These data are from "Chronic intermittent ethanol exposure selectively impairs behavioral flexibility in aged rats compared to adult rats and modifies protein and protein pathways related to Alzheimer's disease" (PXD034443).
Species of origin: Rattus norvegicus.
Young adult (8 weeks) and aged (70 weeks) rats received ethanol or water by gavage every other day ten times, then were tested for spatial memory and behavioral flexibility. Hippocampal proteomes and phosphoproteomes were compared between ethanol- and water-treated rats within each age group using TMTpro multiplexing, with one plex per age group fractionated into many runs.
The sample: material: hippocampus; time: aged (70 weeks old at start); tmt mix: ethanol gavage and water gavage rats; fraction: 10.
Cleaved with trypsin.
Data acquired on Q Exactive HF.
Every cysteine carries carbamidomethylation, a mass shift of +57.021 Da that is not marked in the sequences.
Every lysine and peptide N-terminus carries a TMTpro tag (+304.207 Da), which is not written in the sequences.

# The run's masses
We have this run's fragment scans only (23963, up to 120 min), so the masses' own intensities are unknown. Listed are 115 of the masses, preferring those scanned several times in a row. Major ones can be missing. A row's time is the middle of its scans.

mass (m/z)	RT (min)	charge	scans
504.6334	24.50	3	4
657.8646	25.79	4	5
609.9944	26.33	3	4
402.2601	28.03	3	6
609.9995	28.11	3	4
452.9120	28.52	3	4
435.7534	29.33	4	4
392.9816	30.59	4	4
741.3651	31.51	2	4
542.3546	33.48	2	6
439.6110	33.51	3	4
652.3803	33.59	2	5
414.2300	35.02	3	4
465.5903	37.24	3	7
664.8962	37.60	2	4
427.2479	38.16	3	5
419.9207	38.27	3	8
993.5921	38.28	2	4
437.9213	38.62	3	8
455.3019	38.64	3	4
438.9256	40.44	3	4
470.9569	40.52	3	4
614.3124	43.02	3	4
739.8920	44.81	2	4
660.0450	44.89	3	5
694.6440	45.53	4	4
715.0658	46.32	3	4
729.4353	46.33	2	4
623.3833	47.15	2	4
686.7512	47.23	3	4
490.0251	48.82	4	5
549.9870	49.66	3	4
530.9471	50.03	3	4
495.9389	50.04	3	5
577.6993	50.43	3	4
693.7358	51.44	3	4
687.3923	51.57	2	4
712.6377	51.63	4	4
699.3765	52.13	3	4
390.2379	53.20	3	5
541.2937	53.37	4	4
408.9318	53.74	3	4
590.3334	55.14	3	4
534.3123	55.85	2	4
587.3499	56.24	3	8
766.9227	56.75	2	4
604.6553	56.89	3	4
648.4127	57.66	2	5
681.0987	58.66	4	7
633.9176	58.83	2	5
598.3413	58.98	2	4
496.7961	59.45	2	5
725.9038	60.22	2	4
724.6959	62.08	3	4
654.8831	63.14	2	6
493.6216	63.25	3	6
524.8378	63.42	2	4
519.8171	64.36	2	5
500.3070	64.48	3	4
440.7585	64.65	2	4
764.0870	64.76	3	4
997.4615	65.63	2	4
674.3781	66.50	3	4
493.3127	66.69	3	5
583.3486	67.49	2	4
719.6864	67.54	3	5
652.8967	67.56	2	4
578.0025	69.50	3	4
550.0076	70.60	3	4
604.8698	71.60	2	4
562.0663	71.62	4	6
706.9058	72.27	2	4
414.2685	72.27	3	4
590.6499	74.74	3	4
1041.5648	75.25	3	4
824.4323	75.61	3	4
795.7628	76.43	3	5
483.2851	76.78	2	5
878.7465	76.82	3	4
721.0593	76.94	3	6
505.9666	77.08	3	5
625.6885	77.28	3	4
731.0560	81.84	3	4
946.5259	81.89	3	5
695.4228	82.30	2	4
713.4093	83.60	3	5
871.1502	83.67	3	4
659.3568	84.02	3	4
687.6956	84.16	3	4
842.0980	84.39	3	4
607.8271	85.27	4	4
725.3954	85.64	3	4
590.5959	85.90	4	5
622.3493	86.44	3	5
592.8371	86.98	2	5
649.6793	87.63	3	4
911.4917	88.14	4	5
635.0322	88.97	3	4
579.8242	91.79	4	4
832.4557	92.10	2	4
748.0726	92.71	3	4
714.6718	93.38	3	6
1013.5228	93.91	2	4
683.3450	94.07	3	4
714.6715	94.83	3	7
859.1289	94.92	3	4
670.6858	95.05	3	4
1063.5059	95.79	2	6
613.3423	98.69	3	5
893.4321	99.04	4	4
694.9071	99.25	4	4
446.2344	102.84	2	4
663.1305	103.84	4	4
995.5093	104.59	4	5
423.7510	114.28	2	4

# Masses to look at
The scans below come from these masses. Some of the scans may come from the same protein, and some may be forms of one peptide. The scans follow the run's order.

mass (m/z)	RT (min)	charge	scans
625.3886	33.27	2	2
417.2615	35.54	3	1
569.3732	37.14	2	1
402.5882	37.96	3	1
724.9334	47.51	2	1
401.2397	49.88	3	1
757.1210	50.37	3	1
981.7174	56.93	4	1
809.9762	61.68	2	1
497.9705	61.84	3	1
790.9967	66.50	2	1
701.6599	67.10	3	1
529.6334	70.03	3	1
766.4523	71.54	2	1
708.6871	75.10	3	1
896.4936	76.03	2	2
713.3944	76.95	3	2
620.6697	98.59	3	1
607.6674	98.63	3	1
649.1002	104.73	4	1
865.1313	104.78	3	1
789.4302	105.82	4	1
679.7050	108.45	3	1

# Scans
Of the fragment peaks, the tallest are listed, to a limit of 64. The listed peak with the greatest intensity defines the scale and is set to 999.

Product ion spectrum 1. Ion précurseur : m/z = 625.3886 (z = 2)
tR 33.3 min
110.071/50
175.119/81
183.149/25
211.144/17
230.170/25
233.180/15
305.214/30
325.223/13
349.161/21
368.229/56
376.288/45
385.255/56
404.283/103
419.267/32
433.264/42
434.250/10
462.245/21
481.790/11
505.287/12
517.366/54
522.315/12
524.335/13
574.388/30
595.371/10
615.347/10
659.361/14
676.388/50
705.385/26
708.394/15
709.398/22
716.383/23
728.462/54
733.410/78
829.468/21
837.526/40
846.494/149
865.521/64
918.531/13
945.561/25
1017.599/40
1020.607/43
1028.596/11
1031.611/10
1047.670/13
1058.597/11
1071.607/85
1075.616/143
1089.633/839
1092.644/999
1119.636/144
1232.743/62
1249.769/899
Peak identities: 175.119 is y1 | 385.255 is y3 | 522.315 is y4 | 676.388 is y6 | 733.410 is y7 | 846.494 is y8 | 404.283 is b1 | 517.366 is b2 | 574.388 is b3 | 728.462 is b5 | 865.521 is b6 | 433.264 is b6^2+ | 481.790 is b7^2+ | 368.229 is y3-17 | 505.287 is y4-17 | 659.361 is y6-17 | 716.383 is y7-17 | 829.468 is y8-17 | 376.288 is a1 | 837.526 is a6 | 1249.769 is precursor | 349.161 is internal GPGH | 110.071 is Imm-H | 305.214 is tag ion
Call: VIGPGHPIR - 99%
Source protein: Myelin-oligodendrocyte glycoprotein (Mog, Q63345)

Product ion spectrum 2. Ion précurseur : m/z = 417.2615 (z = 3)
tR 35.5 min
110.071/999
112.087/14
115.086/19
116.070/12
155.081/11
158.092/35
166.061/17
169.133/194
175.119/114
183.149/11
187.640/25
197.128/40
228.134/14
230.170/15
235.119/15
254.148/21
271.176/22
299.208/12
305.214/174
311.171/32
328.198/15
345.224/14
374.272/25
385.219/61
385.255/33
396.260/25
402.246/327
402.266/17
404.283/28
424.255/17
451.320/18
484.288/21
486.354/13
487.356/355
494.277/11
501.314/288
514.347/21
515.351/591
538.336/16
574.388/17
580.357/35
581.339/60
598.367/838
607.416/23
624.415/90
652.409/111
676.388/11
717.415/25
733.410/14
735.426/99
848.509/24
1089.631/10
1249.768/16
Peak identities: 175.119 is y1 | 345.224 is y3 | 402.246 is y4 | 501.314 is y5 | 598.367 is y6 | 735.426 is y7 | 848.509 is y8 | 402.266 is b1 | 515.351 is b2 | 652.409 is b3 | 538.336 is b8^2+ | 158.092 is y1-17 | 271.176 is y2-17 | 328.198 is y3-17 | 385.219 is y4-17 | 484.288 is y5-17 | 581.339 is y6-17 | 374.272 is a1 | 487.356 is a2 | 624.415 is a3 | 1249.768 is precursor | 169.133 is internal PV-28 | 197.128 is internal PV | 228.134 is internal GGL | 235.119 is internal HP | 254.148 is internal PVG | 311.171 is internal PVGG | 424.255 is internal PVGGL | 110.071 is Imm-H | 112.087 is Imm-R-17 | 305.214 is tag ion
Call: PIHPVGGLR - 90%
Likely interfering peptide: VIGPGHPIR/3 at m/z 417.26, with 385.255 is y3 | 574.388 is b3 | 676.388 is y6 | 733.410 is y7

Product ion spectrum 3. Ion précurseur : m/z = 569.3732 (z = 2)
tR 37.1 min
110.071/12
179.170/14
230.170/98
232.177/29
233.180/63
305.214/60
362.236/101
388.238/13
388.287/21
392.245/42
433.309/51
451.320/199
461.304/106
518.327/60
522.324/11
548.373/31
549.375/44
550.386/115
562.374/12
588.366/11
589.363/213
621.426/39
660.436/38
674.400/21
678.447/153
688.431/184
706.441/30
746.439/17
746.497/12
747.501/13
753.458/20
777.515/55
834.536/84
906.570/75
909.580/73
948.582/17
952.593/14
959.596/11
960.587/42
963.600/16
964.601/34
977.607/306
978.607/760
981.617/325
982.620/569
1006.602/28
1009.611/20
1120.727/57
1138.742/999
Peak identities: none
Call: no confident match

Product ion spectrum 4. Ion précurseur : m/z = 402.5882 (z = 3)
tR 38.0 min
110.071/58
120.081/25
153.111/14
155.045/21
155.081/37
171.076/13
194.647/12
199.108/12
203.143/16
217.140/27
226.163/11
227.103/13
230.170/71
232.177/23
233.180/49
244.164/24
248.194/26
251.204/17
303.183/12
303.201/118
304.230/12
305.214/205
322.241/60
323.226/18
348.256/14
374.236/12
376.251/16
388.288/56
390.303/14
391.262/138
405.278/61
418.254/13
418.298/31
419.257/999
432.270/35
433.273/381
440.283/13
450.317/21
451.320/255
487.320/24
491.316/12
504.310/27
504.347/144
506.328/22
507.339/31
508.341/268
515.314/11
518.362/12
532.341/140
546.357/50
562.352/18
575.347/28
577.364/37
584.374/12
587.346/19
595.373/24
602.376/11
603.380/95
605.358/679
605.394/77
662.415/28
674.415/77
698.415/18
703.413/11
Peak identities: 451.320 is y1 | 226.163 is y1^2+ | 508.341 is y2 | 577.364 is y3 | 674.415 is y4 | 433.273 is b2 | 532.341 is b3 | 698.415 is b5 | 491.316 is y2-17 | 405.278 is a2 | 504.347 is a3 | 603.380 is precursor^2+ | 305.214 is tag ion
Call: GAVPS[Dehydrated]GK - 70%
Source protein: Transcriptional regulating factor 1 (Trerf1, A0A0G2K2H9), if the peptide is right

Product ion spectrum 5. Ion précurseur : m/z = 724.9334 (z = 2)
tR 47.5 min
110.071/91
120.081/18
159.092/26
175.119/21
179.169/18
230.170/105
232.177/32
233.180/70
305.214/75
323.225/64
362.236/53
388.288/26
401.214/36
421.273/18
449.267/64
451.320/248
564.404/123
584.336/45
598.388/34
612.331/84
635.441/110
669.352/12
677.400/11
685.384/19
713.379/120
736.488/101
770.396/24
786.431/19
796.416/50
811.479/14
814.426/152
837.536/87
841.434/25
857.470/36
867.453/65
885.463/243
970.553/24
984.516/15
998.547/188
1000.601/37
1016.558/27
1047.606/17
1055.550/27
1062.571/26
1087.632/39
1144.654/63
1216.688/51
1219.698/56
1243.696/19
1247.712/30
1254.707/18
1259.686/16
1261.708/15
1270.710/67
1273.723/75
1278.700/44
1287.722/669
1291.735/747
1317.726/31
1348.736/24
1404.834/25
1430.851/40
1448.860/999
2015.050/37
Peak identities: 451.320 is y1 | 564.404 is y2 | 635.441 is y3 | 736.488 is y4 | 837.536 is y5 | 1000.601 is y6 | 1087.632 is y7 | 362.236 is b1 | 449.267 is b2 | 612.331 is b3 | 713.379 is b4 | 814.426 is b5 | 885.463 is b6 | 998.547 is b7 | 796.416 is b5-18 | 867.453 is b6-18 | 421.273 is a2 | 584.336 is a3 | 685.384 is a4 | 786.431 is a5 | 857.470 is a6 | 970.553 is a7 | 1448.860 is precursor | 305.214 is tag ion
Call: GSYTTALK - 99%
Source protein: SKI3 subunit of superkiller complex (Skic3, D3ZL50)

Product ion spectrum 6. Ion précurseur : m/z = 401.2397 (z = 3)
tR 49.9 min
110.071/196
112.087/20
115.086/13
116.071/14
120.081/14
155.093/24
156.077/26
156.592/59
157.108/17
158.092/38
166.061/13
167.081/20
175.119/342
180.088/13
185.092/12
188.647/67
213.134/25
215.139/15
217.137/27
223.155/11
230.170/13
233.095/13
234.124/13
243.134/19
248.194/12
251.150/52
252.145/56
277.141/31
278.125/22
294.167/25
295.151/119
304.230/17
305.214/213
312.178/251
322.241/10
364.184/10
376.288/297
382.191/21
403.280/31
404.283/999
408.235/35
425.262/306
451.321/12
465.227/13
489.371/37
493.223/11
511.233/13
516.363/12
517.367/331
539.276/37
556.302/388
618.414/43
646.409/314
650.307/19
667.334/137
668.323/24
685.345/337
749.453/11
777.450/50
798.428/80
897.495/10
Peak identities: 175.119 is y1 | 312.178 is y2 | 156.592 is y2^2+ | 425.262 is y3 | 213.134 is y3^2+ | 556.302 is y4 | 685.345 is y5 | 798.428 is y6 | 404.283 is b1 | 517.367 is b2 | 646.409 is b3 | 777.450 is b4 | 157.108 is y1-18 | 158.092 is y1-17 | 294.167 is y2-18 | 295.151 is y2-17 | 408.235 is y3-17 | 539.276 is y4-17 | 667.334 is y5-18 | 668.323 is y5-17 | 376.288 is a1 | 489.371 is a2 | 618.414 is a3 | 749.453 is a4 | 215.139 is internal IE-28 | 223.155 is internal LH-28 | 243.134 is internal IE | 251.150 is internal LH | 382.191 is internal MLH | 511.233 is internal EMLH | 110.071 is Imm-H | 112.087 is Imm-R-17 | 305.214 is tag ion
Call: VIEMLHR - 99%
Source protein: Nuclear pore complex protein Nup98-Nup96 (Nup98, P49793)

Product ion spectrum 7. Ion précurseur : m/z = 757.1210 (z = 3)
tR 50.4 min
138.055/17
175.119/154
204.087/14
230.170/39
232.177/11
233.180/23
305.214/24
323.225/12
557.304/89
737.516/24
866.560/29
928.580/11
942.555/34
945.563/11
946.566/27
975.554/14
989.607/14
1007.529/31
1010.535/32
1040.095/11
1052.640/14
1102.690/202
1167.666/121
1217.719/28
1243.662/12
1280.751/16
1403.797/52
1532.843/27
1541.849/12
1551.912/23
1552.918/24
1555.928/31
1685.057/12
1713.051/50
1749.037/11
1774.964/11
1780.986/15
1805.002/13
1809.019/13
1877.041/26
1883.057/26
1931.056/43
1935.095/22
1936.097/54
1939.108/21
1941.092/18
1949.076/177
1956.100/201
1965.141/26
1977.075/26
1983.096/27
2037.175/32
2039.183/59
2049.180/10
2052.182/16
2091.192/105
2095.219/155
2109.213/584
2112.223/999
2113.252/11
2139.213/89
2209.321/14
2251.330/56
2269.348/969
Peak identities: 175.119 is y1 | 557.304 is y5 | 989.607 is y6 | 1102.690 is y7 | 1217.719 is y8 | 1403.797 is y9 | 1532.843 is y10 | 737.516 is b1 | 866.560 is b2 | 1052.640 is b3 | 1167.666 is b4 | 1280.751 is b5 | 1713.051 is b6 | 1685.057 is a6 | 2269.348 is precursor | 305.214 is tag ion
Call: KEWDLKPVADR - 99%
Source protein: Delta-1-pyrroline-5-carboxylate dehydrogenase, mitochondrial (Aldh4a1, P0C2X9)

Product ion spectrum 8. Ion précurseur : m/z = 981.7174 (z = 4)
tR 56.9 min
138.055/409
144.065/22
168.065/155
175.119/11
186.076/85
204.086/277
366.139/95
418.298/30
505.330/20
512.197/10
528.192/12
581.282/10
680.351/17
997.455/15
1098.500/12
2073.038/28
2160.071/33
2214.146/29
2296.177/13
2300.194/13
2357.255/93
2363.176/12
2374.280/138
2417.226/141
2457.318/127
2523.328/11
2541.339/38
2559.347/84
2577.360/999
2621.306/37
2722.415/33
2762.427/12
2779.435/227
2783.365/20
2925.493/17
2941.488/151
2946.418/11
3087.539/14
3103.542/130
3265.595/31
Peak identities: 175.119 is y1 | 581.282 is y4 | 680.351 is y5 | 997.455 is y8 | 1098.500 is y9 | 418.298 is b1 | 505.330 is b2 | 138.055 is ox HexNAc fragment | 144.065 is ox HexNAc fragment | 168.065 is ox HexNAc-2H2O | 186.076 is ox HexNAc-H2O | 204.086 is ox HexNAc | 366.139 is ox HexHexNAc | 512.197 is ox HexHexNAcFuc | 528.192 is ox Hex2HexNAc | 2374.280 is Y0 | 2577.360 is Y1
Call: ISPGKNATGMEVGWYR, glycosylated (about 1550 Da of glycan, composition uncertain) - 90%
Source protein: Myelin-oligodendrocyte glycoprotein (Mog, Q63345)

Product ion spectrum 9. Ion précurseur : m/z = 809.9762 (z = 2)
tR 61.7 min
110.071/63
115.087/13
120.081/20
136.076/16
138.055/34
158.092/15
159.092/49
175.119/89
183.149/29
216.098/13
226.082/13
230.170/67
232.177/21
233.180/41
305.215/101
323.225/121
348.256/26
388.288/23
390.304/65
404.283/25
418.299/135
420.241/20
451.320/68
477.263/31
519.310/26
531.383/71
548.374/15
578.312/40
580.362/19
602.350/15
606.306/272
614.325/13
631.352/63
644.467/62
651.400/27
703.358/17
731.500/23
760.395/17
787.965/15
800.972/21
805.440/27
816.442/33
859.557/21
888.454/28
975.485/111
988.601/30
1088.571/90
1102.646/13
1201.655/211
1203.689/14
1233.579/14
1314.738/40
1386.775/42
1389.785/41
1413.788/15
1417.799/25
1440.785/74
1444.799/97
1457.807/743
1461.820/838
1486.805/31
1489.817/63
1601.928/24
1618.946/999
Peak identities: 175.119 is y1 | 631.352 is y5 | 760.395 is y6 | 888.454 is y7 | 975.485 is y8 | 1088.571 is y9 | 1201.655 is y10 | 418.299 is b1 | 531.383 is b2 | 644.467 is b3 | 731.500 is b4 | 859.557 is b5 | 988.601 is b6 | 1102.646 is b7 | 1203.689 is b8 | 158.092 is y1-17 | 614.325 is y5-17 | 390.304 is a1 | 800.972 is precursor-18^2+ | 1618.946 is precursor | 305.215 is tag ion
Call: ILLSQENTQIR - 99%
Source protein: Suppressor of IKBKE 1 (Sike1, Q5FWT9)

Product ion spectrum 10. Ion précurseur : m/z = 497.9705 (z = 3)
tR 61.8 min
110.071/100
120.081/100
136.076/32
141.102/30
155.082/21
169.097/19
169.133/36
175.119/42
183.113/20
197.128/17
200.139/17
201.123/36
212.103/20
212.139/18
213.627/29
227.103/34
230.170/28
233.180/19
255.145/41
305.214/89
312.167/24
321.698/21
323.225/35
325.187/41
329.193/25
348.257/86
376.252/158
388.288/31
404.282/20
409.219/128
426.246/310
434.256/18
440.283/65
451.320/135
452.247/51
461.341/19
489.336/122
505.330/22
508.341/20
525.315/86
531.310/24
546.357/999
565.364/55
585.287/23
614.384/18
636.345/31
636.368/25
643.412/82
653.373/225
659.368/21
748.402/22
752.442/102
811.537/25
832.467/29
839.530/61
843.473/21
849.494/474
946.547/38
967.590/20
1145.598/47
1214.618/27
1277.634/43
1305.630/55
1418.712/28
Peak identities: 175.119 is y1 | 329.193 is y3 | 426.246 is y4 | 213.627 is y4^2+ | 525.315 is y5 | 653.373 is y6 | 752.442 is y7 | 849.494 is y8 | 946.547 is y9 | 376.252 is b1 | 489.336 is b2 | 546.357 is b3 | 643.412 is b4 | 839.530 is b6 | 967.590 is b7 | 255.145 is y2-17 | 312.167 is y3-17 | 409.219 is y4-17 | 636.345 is y6-17 | 832.467 is y8-17 | 348.257 is a1 | 461.341 is a2 | 811.537 is a6 | 155.082 is internal GP | 169.133 is internal PV-28 | 197.128 is internal PV | 325.187 is internal PVQ | 305.214 is tag ion
Call: ALGPPVQVPGPR - 99%
Source protein: Voltage-dependent T-type calcium channel subunit alpha-1I (Cacna1i, Q9Z0Y8)

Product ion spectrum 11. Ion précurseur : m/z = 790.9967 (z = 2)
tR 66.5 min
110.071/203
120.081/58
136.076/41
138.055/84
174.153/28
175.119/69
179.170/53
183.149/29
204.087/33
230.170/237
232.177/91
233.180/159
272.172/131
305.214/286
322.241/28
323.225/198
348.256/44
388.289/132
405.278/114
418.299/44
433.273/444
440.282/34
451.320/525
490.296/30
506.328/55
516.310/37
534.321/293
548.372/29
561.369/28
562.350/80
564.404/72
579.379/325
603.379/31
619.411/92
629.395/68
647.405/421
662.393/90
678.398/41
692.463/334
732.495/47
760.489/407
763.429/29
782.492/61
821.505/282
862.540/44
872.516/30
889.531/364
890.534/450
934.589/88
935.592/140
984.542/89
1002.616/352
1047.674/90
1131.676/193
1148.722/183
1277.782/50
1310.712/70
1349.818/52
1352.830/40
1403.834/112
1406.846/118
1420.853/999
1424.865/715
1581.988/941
Peak identities: 451.320 is y1 | 579.379 is y2 | 692.463 is y3 | 821.505 is y4 | 934.589 is y5 | 1047.674 is y6 | 1148.722 is y7 | 433.273 is b1 | 534.321 is b2 | 647.405 is b3 | 760.489 is b4 | 889.531 is b5 | 1002.616 is b6 | 561.369 is y2-18 | 562.350 is y2-17 | 516.310 is b2-18 | 629.395 is b3-18 | 405.278 is a1 | 506.328 is a2 | 619.411 is a3 | 732.495 is a4 | 305.214 is tag ion
Call: QTLLEIQK - 99%
Source protein: Chloride channel CLIC-like protein 1 (Clcc1, Q9WU61)

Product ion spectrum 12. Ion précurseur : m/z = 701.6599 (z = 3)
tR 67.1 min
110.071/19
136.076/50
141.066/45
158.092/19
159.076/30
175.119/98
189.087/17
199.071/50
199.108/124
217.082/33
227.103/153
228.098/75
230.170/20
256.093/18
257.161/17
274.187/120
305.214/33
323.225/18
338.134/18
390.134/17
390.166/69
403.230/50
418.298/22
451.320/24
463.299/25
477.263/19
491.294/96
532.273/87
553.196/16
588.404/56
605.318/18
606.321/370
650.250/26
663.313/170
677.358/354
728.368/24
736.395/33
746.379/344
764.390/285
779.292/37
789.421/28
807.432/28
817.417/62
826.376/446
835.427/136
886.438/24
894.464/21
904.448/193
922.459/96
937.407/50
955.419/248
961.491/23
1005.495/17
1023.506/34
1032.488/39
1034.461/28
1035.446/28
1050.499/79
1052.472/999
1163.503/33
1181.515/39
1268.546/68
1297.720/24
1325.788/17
Peak identities: 175.119 is y1 | 274.187 is y2 | 403.230 is y3 | 532.273 is y4 | 663.313 is y5 | 826.376 is y6 | 955.419 is y7 | 1052.472 is y8 | 1181.515 is y9 | 1268.546 is y10 | 491.294 is b1 | 606.321 is b2 | 677.358 is b3 | 764.390 is b4 | 835.427 is b5 | 922.459 is b6 | 158.092 is y1-17 | 257.161 is y2-17 | 937.407 is y7-18 | 1034.461 is y8-18 | 1035.446 is y8-17 | 1163.503 is y9-18 | 746.379 is b4-18 | 817.417 is b5-18 | 904.448 is b6-18 | 463.299 is a1 | 736.395 is a4 | 807.432 is a5 | 894.464 is a6 | 141.066 is internal AS-18 | 159.076 is internal AS | 189.087 is internal SE-28 | 199.071 is internal SE-18 | 199.108 is internal EP-28 | 217.082 is internal SE | 227.103 is internal EP | 390.134 is internal MEE | 390.166 is internal PEY | 553.196 is internal EYME | 650.250 is internal PEYME | 779.292 is internal PEYMEE | 136.076 is Imm-Y | 305.214 is tag ion
Call: WDASASEPEYMEEVR - 99%
Source protein: Mitofusin-2 (Mfn2, Q8R500)

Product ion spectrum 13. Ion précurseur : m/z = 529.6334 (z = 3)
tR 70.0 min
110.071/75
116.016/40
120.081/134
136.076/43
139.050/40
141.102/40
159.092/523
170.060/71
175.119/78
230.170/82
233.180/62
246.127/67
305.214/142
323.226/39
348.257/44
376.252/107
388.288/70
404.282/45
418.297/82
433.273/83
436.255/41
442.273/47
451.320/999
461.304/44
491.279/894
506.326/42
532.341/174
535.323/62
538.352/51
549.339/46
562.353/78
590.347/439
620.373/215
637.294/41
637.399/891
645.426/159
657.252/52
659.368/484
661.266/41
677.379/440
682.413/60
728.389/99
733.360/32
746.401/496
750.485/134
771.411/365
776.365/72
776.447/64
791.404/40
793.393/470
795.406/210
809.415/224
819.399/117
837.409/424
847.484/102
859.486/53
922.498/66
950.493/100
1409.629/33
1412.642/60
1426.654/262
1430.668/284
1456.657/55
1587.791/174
Peak identities: 451.320 is y1 | 637.399 is y2 | 750.485 is y3 | 376.252 is b1 | 491.279 is b2 | 590.347 is b3 | 677.379 is b4 | 837.409 is b5 | 950.493 is b6 | 620.373 is y2-17 | 659.368 is b4-18 | 819.399 is b5-18 | 348.257 is a1 | 562.353 is a3 | 809.415 is a5 | 922.498 is a6 | 159.092 is Imm-W | 305.214 is tag ion
Call: ADVSCLWK - 99%
Source protein: SKI3 subunit of superkiller complex (Skic3, D3ZL50)

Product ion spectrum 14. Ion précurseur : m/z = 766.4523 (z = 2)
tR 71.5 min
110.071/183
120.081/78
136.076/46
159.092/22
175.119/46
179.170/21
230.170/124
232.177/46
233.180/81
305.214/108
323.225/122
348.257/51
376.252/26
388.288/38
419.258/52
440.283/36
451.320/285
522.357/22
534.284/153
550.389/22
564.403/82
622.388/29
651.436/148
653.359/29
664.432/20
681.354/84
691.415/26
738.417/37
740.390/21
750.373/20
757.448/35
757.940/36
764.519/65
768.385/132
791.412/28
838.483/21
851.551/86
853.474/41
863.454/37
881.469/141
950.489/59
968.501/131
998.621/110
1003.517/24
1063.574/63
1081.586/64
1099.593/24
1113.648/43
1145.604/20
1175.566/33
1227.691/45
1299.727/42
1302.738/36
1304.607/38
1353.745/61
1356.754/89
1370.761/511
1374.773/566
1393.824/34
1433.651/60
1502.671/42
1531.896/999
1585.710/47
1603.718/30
Peak identities: 451.320 is y1 | 564.403 is y2 | 651.436 is y3 | 764.519 is y4 | 851.551 is y5 | 998.621 is y6 | 1113.648 is y7 | 419.258 is b1 | 534.284 is b2 | 681.354 is b3 | 768.385 is b4 | 881.469 is b5 | 968.501 is b6 | 1081.586 is b7 | 750.373 is b4-18 | 863.454 is b5-18 | 950.489 is b6-18 | 1063.574 is b7-18 | 653.359 is a3 | 740.390 is a4 | 853.474 is a5 | 757.448 is precursor-18^2+ | 757.940 is precursor-17^2+ | 1531.896 is precursor | 120.081 is Imm-F | 305.214 is tag ion
Call: NDFSLSLK - 99%
Source protein: Src homology 2 domain containing F (Shf, F1M4K0)

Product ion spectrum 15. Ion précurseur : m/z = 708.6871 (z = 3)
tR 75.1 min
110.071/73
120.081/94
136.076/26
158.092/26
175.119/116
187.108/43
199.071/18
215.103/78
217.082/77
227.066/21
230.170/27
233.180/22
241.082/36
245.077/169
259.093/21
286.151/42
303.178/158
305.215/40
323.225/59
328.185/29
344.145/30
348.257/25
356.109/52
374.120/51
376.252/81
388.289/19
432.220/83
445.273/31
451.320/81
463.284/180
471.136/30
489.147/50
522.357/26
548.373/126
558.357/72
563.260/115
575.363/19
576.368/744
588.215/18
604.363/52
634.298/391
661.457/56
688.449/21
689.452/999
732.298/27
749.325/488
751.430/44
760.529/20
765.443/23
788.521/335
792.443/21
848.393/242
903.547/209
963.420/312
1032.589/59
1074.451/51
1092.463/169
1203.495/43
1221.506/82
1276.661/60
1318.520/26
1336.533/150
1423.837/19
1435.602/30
Peak identities: 175.119 is y1 | 303.178 is y2 | 432.220 is y3 | 563.260 is y4 | 634.298 is y5 | 749.325 is y6 | 848.393 is y7 | 963.420 is y8 | 1092.463 is y9 | 1221.506 is y10 | 1336.533 is y11 | 1435.602 is y12 | 376.252 is b1 | 463.284 is b2 | 576.368 is b3 | 689.452 is b4 | 788.521 is b5 | 903.547 is b6 | 1032.589 is b7 | 1276.661 is b9 | 158.092 is y1-17 | 286.151 is y2-17 | 732.298 is y6-17 | 1074.451 is y9-18 | 1203.495 is y10-18 | 1318.520 is y11-18 | 445.273 is b2-18 | 558.357 is b3-18 | 348.257 is a1 | 548.373 is a3 | 661.457 is a4 | 760.529 is a5 | 187.108 is internal VD-28 | 215.103 is internal VD | 217.082 is internal DE-28 | 227.066 is internal DE-18 | 241.082 is internal EE-18 | 245.077 is internal DE | 259.093 is internal EE | 328.185 is internal LVD | 344.145 is internal VDE | 356.109 is internal DEE-18 | 374.120 is internal DEE | 489.147 is internal DEED | 305.215 is tag ion
Call: ASLLVDEEDVDAMEQR - 99%
Source protein: Nuclear pore complex protein Nup98-Nup96 (Nup98, P49793)

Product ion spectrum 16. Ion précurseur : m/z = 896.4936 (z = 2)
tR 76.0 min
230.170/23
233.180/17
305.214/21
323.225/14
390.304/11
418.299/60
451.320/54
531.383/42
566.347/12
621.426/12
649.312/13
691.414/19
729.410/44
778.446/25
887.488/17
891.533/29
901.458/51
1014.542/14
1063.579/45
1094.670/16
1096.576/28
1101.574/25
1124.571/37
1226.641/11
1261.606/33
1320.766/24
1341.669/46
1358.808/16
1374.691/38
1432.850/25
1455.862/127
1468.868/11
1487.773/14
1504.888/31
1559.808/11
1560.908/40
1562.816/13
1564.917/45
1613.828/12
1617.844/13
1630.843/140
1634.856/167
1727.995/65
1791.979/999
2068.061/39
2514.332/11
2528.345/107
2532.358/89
Peak identities: 451.320 is y1 | 566.347 is y2 | 729.410 is y3 | 901.458 is y5 | 1014.542 is y6 | 1101.574 is y7 | 1261.606 is y8 | 1374.691 is y9 | 418.299 is b1 | 531.383 is b2 | 691.414 is b3 | 778.446 is b4 | 891.533 is b5 | 1063.579 is b7 | 1226.641 is b8 | 1341.669 is b9 | 390.304 is a1 | 887.488 is precursor-18^2+ | 1791.979 is precursor | 305.214 is tag ion
Call: LLCSIGDYDK - 99%
Source protein: SKI3 subunit of superkiller complex (Skic3, D3ZL50)
Likely interfering peptide: KDELPELAGPALSTVPPASLKPAASGR/4 at m/z 897.03, with 1094.670 is b4 | 1320.766 is b6 | 1358.808 is y11 | 1455.862 is y12 | 1504.888 is b8

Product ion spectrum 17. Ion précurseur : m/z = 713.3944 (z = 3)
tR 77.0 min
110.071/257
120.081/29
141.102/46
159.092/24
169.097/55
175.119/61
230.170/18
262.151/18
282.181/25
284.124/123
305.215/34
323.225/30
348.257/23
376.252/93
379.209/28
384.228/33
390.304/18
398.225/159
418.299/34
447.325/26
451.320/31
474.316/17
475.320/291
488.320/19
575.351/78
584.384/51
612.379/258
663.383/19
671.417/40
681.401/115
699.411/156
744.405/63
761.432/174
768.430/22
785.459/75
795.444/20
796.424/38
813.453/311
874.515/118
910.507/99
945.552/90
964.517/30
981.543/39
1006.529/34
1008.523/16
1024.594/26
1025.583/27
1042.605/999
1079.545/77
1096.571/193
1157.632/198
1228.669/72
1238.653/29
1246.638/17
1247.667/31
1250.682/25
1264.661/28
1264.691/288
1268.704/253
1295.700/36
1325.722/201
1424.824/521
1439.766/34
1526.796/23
Peak identities: 175.119 is y1 | 262.151 is y2 | 488.320 is y4 | 575.351 is y5 | 761.432 is y6 | 874.515 is y7 | 945.552 is y8 | 1042.605 is y9 | 1157.632 is y10 | 1228.669 is y11 | 1325.722 is y12 | 1439.766 is y13 | 1526.796 is y14 | 376.252 is b1 | 475.320 is b2 | 612.379 is b3 | 699.411 is b4 | 813.453 is b5 | 910.507 is b6 | 981.543 is b7 | 1096.571 is b8 | 1264.661 is b10 | 744.405 is y6-17 | 1024.594 is y9-18 | 1025.583 is y9-17 | 681.401 is b4-18 | 795.444 is b5-18 | 796.424 is b5-17 | 398.225 is b5-18^2+ | 964.517 is b7-17 | 1079.545 is b8-17 | 348.257 is a1 | 447.325 is a2 | 584.384 is a3 | 671.417 is a4 | 785.459 is a5 | 141.102 is internal PA-28 | 169.097 is internal PA | 282.181 is internal PAL | 284.124 is internal PAD | 110.071 is Imm-H | 159.092 is Imm-W | 305.215 is tag ion
Call: AVHSNPADPALWSLLSR - 99%
Source protein: SKI3 subunit of superkiller complex (Skic3, D3ZL50)

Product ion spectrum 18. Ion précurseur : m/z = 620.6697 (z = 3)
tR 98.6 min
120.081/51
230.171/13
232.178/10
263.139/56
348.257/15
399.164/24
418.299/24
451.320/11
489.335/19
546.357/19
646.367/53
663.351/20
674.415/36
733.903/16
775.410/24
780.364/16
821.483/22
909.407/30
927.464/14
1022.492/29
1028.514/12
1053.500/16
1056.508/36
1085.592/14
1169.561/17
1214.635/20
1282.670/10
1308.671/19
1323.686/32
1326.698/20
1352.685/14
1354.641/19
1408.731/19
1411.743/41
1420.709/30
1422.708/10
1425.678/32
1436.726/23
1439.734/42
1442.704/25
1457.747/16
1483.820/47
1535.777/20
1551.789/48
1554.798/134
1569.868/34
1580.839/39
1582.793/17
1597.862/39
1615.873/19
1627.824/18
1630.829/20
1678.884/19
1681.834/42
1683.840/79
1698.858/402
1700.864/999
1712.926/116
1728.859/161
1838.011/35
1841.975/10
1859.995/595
Peak identities: 263.139 is y2 | 646.367 is y5 | 775.410 is y6 | 1442.704 is y12 | 418.299 is b1 | 489.335 is b2 | 546.357 is b3 | 674.415 is b4 | 821.483 is b5 | 1085.592 is b7 | 1214.635 is b8 | 1483.820 is b10 | 1597.862 is b11 | 909.407 is y7-17 | 1022.492 is y8-17 | 1169.561 is y9-17 | 1354.641 is y11-17 | 1425.678 is y12-17 | 733.903 is b10-17^2+ | 1580.839 is b11-17 | 1569.868 is a11 | 1859.995 is precursor | 120.081 is Imm-F
Call: LAGQFLEELRNPF, carrying a sodium ion in place of a proton (+21.982 Da) at an undetermined site - 90%
Source protein: Myelin-oligodendrocyte glycoprotein (Mog, Q63345)

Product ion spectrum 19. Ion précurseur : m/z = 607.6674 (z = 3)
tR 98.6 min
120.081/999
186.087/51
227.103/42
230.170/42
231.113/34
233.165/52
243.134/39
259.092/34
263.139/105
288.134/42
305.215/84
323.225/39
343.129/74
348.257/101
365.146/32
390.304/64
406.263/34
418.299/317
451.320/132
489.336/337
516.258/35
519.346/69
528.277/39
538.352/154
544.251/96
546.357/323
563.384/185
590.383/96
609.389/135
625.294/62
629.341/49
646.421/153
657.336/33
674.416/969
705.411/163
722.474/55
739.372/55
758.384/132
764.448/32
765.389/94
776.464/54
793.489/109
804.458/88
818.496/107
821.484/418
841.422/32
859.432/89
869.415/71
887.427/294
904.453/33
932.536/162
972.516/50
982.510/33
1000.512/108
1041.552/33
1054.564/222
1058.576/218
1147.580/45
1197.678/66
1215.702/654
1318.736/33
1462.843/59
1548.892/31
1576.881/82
Compared with scan 18, the neutral mass is about 39.01 Da lighter. Recurring here: scan 18's b1, b2, b3, b4, b5 and y2.
Peak identities: 263.139 is y2 | 516.258 is y4 | 629.341 is y5 | 758.384 is y6 | 887.427 is y7 | 1000.512 is y8 | 1147.580 is y9 | 418.299 is b1 | 489.336 is b2 | 546.357 is b3 | 674.416 is b4 | 821.484 is b5 | 343.129 is y3-17 | 869.415 is y7-18 | 804.458 is b5-17 | 390.304 is a1 | 646.421 is a4 | 793.489 is a5 | 186.087 is internal GQ | 243.134 is internal LE | 259.092 is internal EE | 528.277 is internal EELR | 120.081 is Imm-F | 305.215 is tag ion
Call: LAGQFLEELRN[Ammonia-loss]PF - 75%
Source protein: Myelin-oligodendrocyte glycoprotein (Mog, Q63345), if the peptide is right

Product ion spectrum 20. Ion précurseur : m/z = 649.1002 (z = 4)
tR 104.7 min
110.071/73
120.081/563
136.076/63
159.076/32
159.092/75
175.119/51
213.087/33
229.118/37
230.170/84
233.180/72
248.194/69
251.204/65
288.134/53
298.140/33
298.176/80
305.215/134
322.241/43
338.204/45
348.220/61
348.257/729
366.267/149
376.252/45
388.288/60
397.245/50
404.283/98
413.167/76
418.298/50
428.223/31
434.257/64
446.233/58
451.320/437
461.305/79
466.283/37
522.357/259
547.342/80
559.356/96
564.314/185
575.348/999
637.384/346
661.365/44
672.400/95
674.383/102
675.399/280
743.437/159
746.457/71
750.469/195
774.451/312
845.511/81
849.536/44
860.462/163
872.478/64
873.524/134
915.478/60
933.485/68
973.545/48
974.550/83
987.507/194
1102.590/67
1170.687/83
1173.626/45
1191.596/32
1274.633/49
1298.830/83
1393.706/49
Peak identities: 451.320 is y1 | 522.357 is y2 | 637.384 is y3 | 750.469 is y4 | 849.536 is y5 | 404.283 is b1 | 461.305 is b2 | 575.348 is b3 | 672.400 is b4 | 743.437 is b5 | 872.478 is b6 | 987.507 is b7 | 1191.596 is b9 | 1274.633 is b10-18 | 159.076 is internal GT | 229.118 is internal ID | 298.140 is internal PAE | 413.167 is internal PAED | 120.081 is Imm-F | 305.215 is tag ion
Call: VGNPAEDFGTFFSAVIDAK - 99%
Source protein: Delta-1-pyrroline-5-carboxylate dehydrogenase, mitochondrial (Aldh4a1, P0C2X9)

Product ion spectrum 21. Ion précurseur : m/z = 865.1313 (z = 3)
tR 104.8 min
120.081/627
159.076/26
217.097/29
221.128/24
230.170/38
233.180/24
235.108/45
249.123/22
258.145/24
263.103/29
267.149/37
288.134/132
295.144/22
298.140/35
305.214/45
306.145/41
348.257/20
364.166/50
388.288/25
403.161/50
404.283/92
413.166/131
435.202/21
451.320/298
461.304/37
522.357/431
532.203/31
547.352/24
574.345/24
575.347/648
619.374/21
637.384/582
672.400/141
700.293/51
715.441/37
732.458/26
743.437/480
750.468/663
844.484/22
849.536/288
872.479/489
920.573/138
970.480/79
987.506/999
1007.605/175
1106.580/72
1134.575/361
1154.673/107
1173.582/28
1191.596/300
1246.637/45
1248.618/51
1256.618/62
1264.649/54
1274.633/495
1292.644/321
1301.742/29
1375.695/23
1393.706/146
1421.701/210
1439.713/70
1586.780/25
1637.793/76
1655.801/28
Same neutral mass as scan 20, in a different charge state and at about the same time. Recurring here: scan 20's b6, b7, b9, y1, y2, y3, y4 and y5.
Peak identities: 451.320 is y1 | 522.357 is y2 | 637.384 is y3 | 750.468 is y4 | 849.536 is y5 | 920.573 is y6 | 1007.605 is y7 | 1154.673 is y8 | 1301.742 is y9 | 404.283 is b1 | 461.304 is b2 | 575.347 is b3 | 672.400 is b4 | 743.437 is b5 | 872.479 is b6 | 987.506 is b7 | 1134.575 is b8 | 1191.596 is b9 | 1292.644 is b10 | 1439.713 is b11 | 1586.780 is b12 | 619.374 is y3-18 | 732.458 is y4-18 | 970.480 is b7-17 | 1173.582 is b9-18 | 1274.633 is b10-18 | 1421.701 is b11-18 | 1655.801 is b13-18 | 547.352 is a3 | 715.441 is a5 | 844.484 is a6 | 1106.580 is a8 | 1264.649 is a10 | 159.076 is internal GT | 217.097 is internal FS-18 | 221.128 is internal TF-28 | 235.108 is internal FS | 249.123 is internal TF | 258.145 is internal SAV | 263.103 is internal DF | 267.149 is internal FF-28 | 288.134 is internal FGT-18 | 295.144 is internal FF | 298.140 is internal PAE | 306.145 is internal FGT | 413.166 is internal PAED | 120.081 is Imm-F | 305.214 is tag ion
Call: VGNPAEDFGTFFSAVIDAK - 99%
Source protein: Delta-1-pyrroline-5-carboxylate dehydrogenase, mitochondrial (Aldh4a1, P0C2X9)

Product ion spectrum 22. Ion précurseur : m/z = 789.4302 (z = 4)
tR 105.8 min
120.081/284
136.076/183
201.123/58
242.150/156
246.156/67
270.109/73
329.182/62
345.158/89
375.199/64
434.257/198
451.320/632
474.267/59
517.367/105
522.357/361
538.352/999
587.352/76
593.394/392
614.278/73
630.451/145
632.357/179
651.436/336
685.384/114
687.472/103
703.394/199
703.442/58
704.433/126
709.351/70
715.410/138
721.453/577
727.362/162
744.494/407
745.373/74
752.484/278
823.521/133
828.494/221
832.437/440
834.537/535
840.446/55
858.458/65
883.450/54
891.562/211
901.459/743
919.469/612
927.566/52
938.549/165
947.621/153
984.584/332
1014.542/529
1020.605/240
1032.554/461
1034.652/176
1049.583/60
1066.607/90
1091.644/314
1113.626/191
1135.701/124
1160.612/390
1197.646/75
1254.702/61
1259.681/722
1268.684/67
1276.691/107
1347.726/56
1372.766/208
Peak identities: 451.320 is y1 | 538.352 is y2 | 651.436 is y3 | 752.484 is y4 | 823.521 is y5 | 938.549 is y6 | 1066.607 is y7 | 1197.646 is y8 | 1268.684 is y9 | 434.257 is b1 | 632.357 is b3 | 703.394 is b4 | 832.437 is b5 | 919.469 is b6 | 1032.554 is b7 | 1160.612 is b8 | 1259.681 is b9 | 1372.766 is b10 | 1049.583 is y7-17 | 685.384 is b4-18 | 901.459 is b6-18 | 1014.542 is b7-18 | 201.123 is internal SL | 242.150 is internal LQ | 329.182 is internal SLQ | 345.158 is internal LCA
Call: EPTAESLQVLCALGLAMQDATLSK - 99%
Source protein: SKI3 subunit of superkiller complex (Skic3, D3ZL50)

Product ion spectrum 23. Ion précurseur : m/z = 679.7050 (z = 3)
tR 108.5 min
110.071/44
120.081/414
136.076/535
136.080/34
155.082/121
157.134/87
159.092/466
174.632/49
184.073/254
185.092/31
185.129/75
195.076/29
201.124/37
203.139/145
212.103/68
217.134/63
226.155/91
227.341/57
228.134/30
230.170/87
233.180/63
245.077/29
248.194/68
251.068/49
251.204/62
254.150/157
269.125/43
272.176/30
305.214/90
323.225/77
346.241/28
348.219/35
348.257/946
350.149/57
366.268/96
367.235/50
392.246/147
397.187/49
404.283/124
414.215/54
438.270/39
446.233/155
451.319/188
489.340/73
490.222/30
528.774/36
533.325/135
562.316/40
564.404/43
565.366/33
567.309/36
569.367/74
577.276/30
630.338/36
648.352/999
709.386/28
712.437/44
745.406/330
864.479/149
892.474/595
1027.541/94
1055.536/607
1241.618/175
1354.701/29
Peak identities: 203.139 is y2 | 569.367 is y6 | 404.283 is b1 | 533.325 is b2 | 648.352 is b3 | 745.406 is b4 | 892.474 is b5 | 1055.536 is b6 | 1241.618 is b7 | 1354.701 is b8 | 185.129 is y2-18 | 630.338 is b3-18 | 864.479 is a5 | 1027.541 is a6 | 155.082 is internal PG | 212.103 is internal NP | 228.134 is internal IN | 245.077 is internal ED | 254.150 is internal PGV | 269.125 is internal NPG | 350.149 is internal YW | 367.235 is internal PGVL | 414.215 is internal WIN | 438.270 is internal PGVLA | 577.276 is internal YWIN | 120.081 is Imm-F | 136.076 is Imm-Y | 159.092 is Imm-W | 305.214 is tag ion
Call: VEDPFYWINPGVLAL - 99%
Source protein: Myelin-oligodendrocyte glycoprotein (Mog, Q63345)

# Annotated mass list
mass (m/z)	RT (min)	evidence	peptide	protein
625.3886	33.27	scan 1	VIGPGHPIR	Mog
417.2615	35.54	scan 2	PIHPVGGLR	-
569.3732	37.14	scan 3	not assigned	-
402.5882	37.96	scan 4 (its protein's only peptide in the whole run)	GAVPS[Dehydrated]GK (uncertain)	Trerf1, if the peptide is right (rests on one peptide)
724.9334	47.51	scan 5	GSYTTALK	Skic3
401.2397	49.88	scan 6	VIEMLHR	Nup98
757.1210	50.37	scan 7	KEWDLKPVADR	Aldh4a1
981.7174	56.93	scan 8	ISPGKNATGMEVGWYR carrying about 1550 Da of N-glycan of unsettled composition	Mog
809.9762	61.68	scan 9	ILLSQENTQIR	Sike1
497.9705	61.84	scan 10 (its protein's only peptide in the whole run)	ALGPPVQVPGPR	Cacna1i (rests on one peptide)
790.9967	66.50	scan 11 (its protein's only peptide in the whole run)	QTLLEIQK	Clcc1 (rests on one peptide)
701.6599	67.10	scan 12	WDASASEPEYMEEVR	Mfn2
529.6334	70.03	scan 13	ADVSCLWK	Skic3
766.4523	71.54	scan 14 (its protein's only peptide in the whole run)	NDFSLSLK	Shf (rests on one peptide)
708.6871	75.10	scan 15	ASLLVDEEDVDAMEQR	Nup98
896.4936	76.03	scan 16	LLCSIGDYDK	Skic3
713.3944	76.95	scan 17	AVHSNPADPALWSLLSR	Skic3
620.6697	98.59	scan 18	LAGQFLEELRNPF + a sodium ion in place of a proton (+21.982 Da) (site open)	Mog
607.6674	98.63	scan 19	LAGQFLEELRN[Ammonia-loss]PF (uncertain)	Mog, if the peptide is right
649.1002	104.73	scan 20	VGNPAEDFGTFFSAVIDAK	Aldh4a1
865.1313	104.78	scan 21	VGNPAEDFGTFFSAVIDAK	Aldh4a1
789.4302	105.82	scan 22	EPTAESLQVLCALGLAMQDATLSK	Skic3
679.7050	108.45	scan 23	VEDPFYWINPGVLAL	Mog

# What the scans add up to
- Scans 1, 8, 18 and 23: 4 peptides of Myelin-oligodendrocyte glycoprotein (Mog, Q63345). These scans cover residues 32-40, 53-68, 142-156 and 233-245 of its 245 residues. Scan 19 may belong here too.
- Scans 5, 13, 16, 17 and 22: 5 peptides of SKI3 subunit of superkiller complex (Skic3, D3ZL50). These scans cover residues 612-619, 711-718, 1029-1038, 1119-1142 and 1184-1200 of its 1563 residues.
- Scans 6 and 15: 2 peptides of Nuclear pore complex protein Nup98-Nup96 (Nup98, P49793). These scans cover residues 996-1011 and 1698-1704 of its 1816 residues.
- Scans 7, 20 and 21: 2 peptides of Delta-1-pyrroline-5-carboxylate dehydrogenase, mitochondrial (Aldh4a1, P0C2X9). These scans cover residues 113-123 and 376-394 of its 563 residues.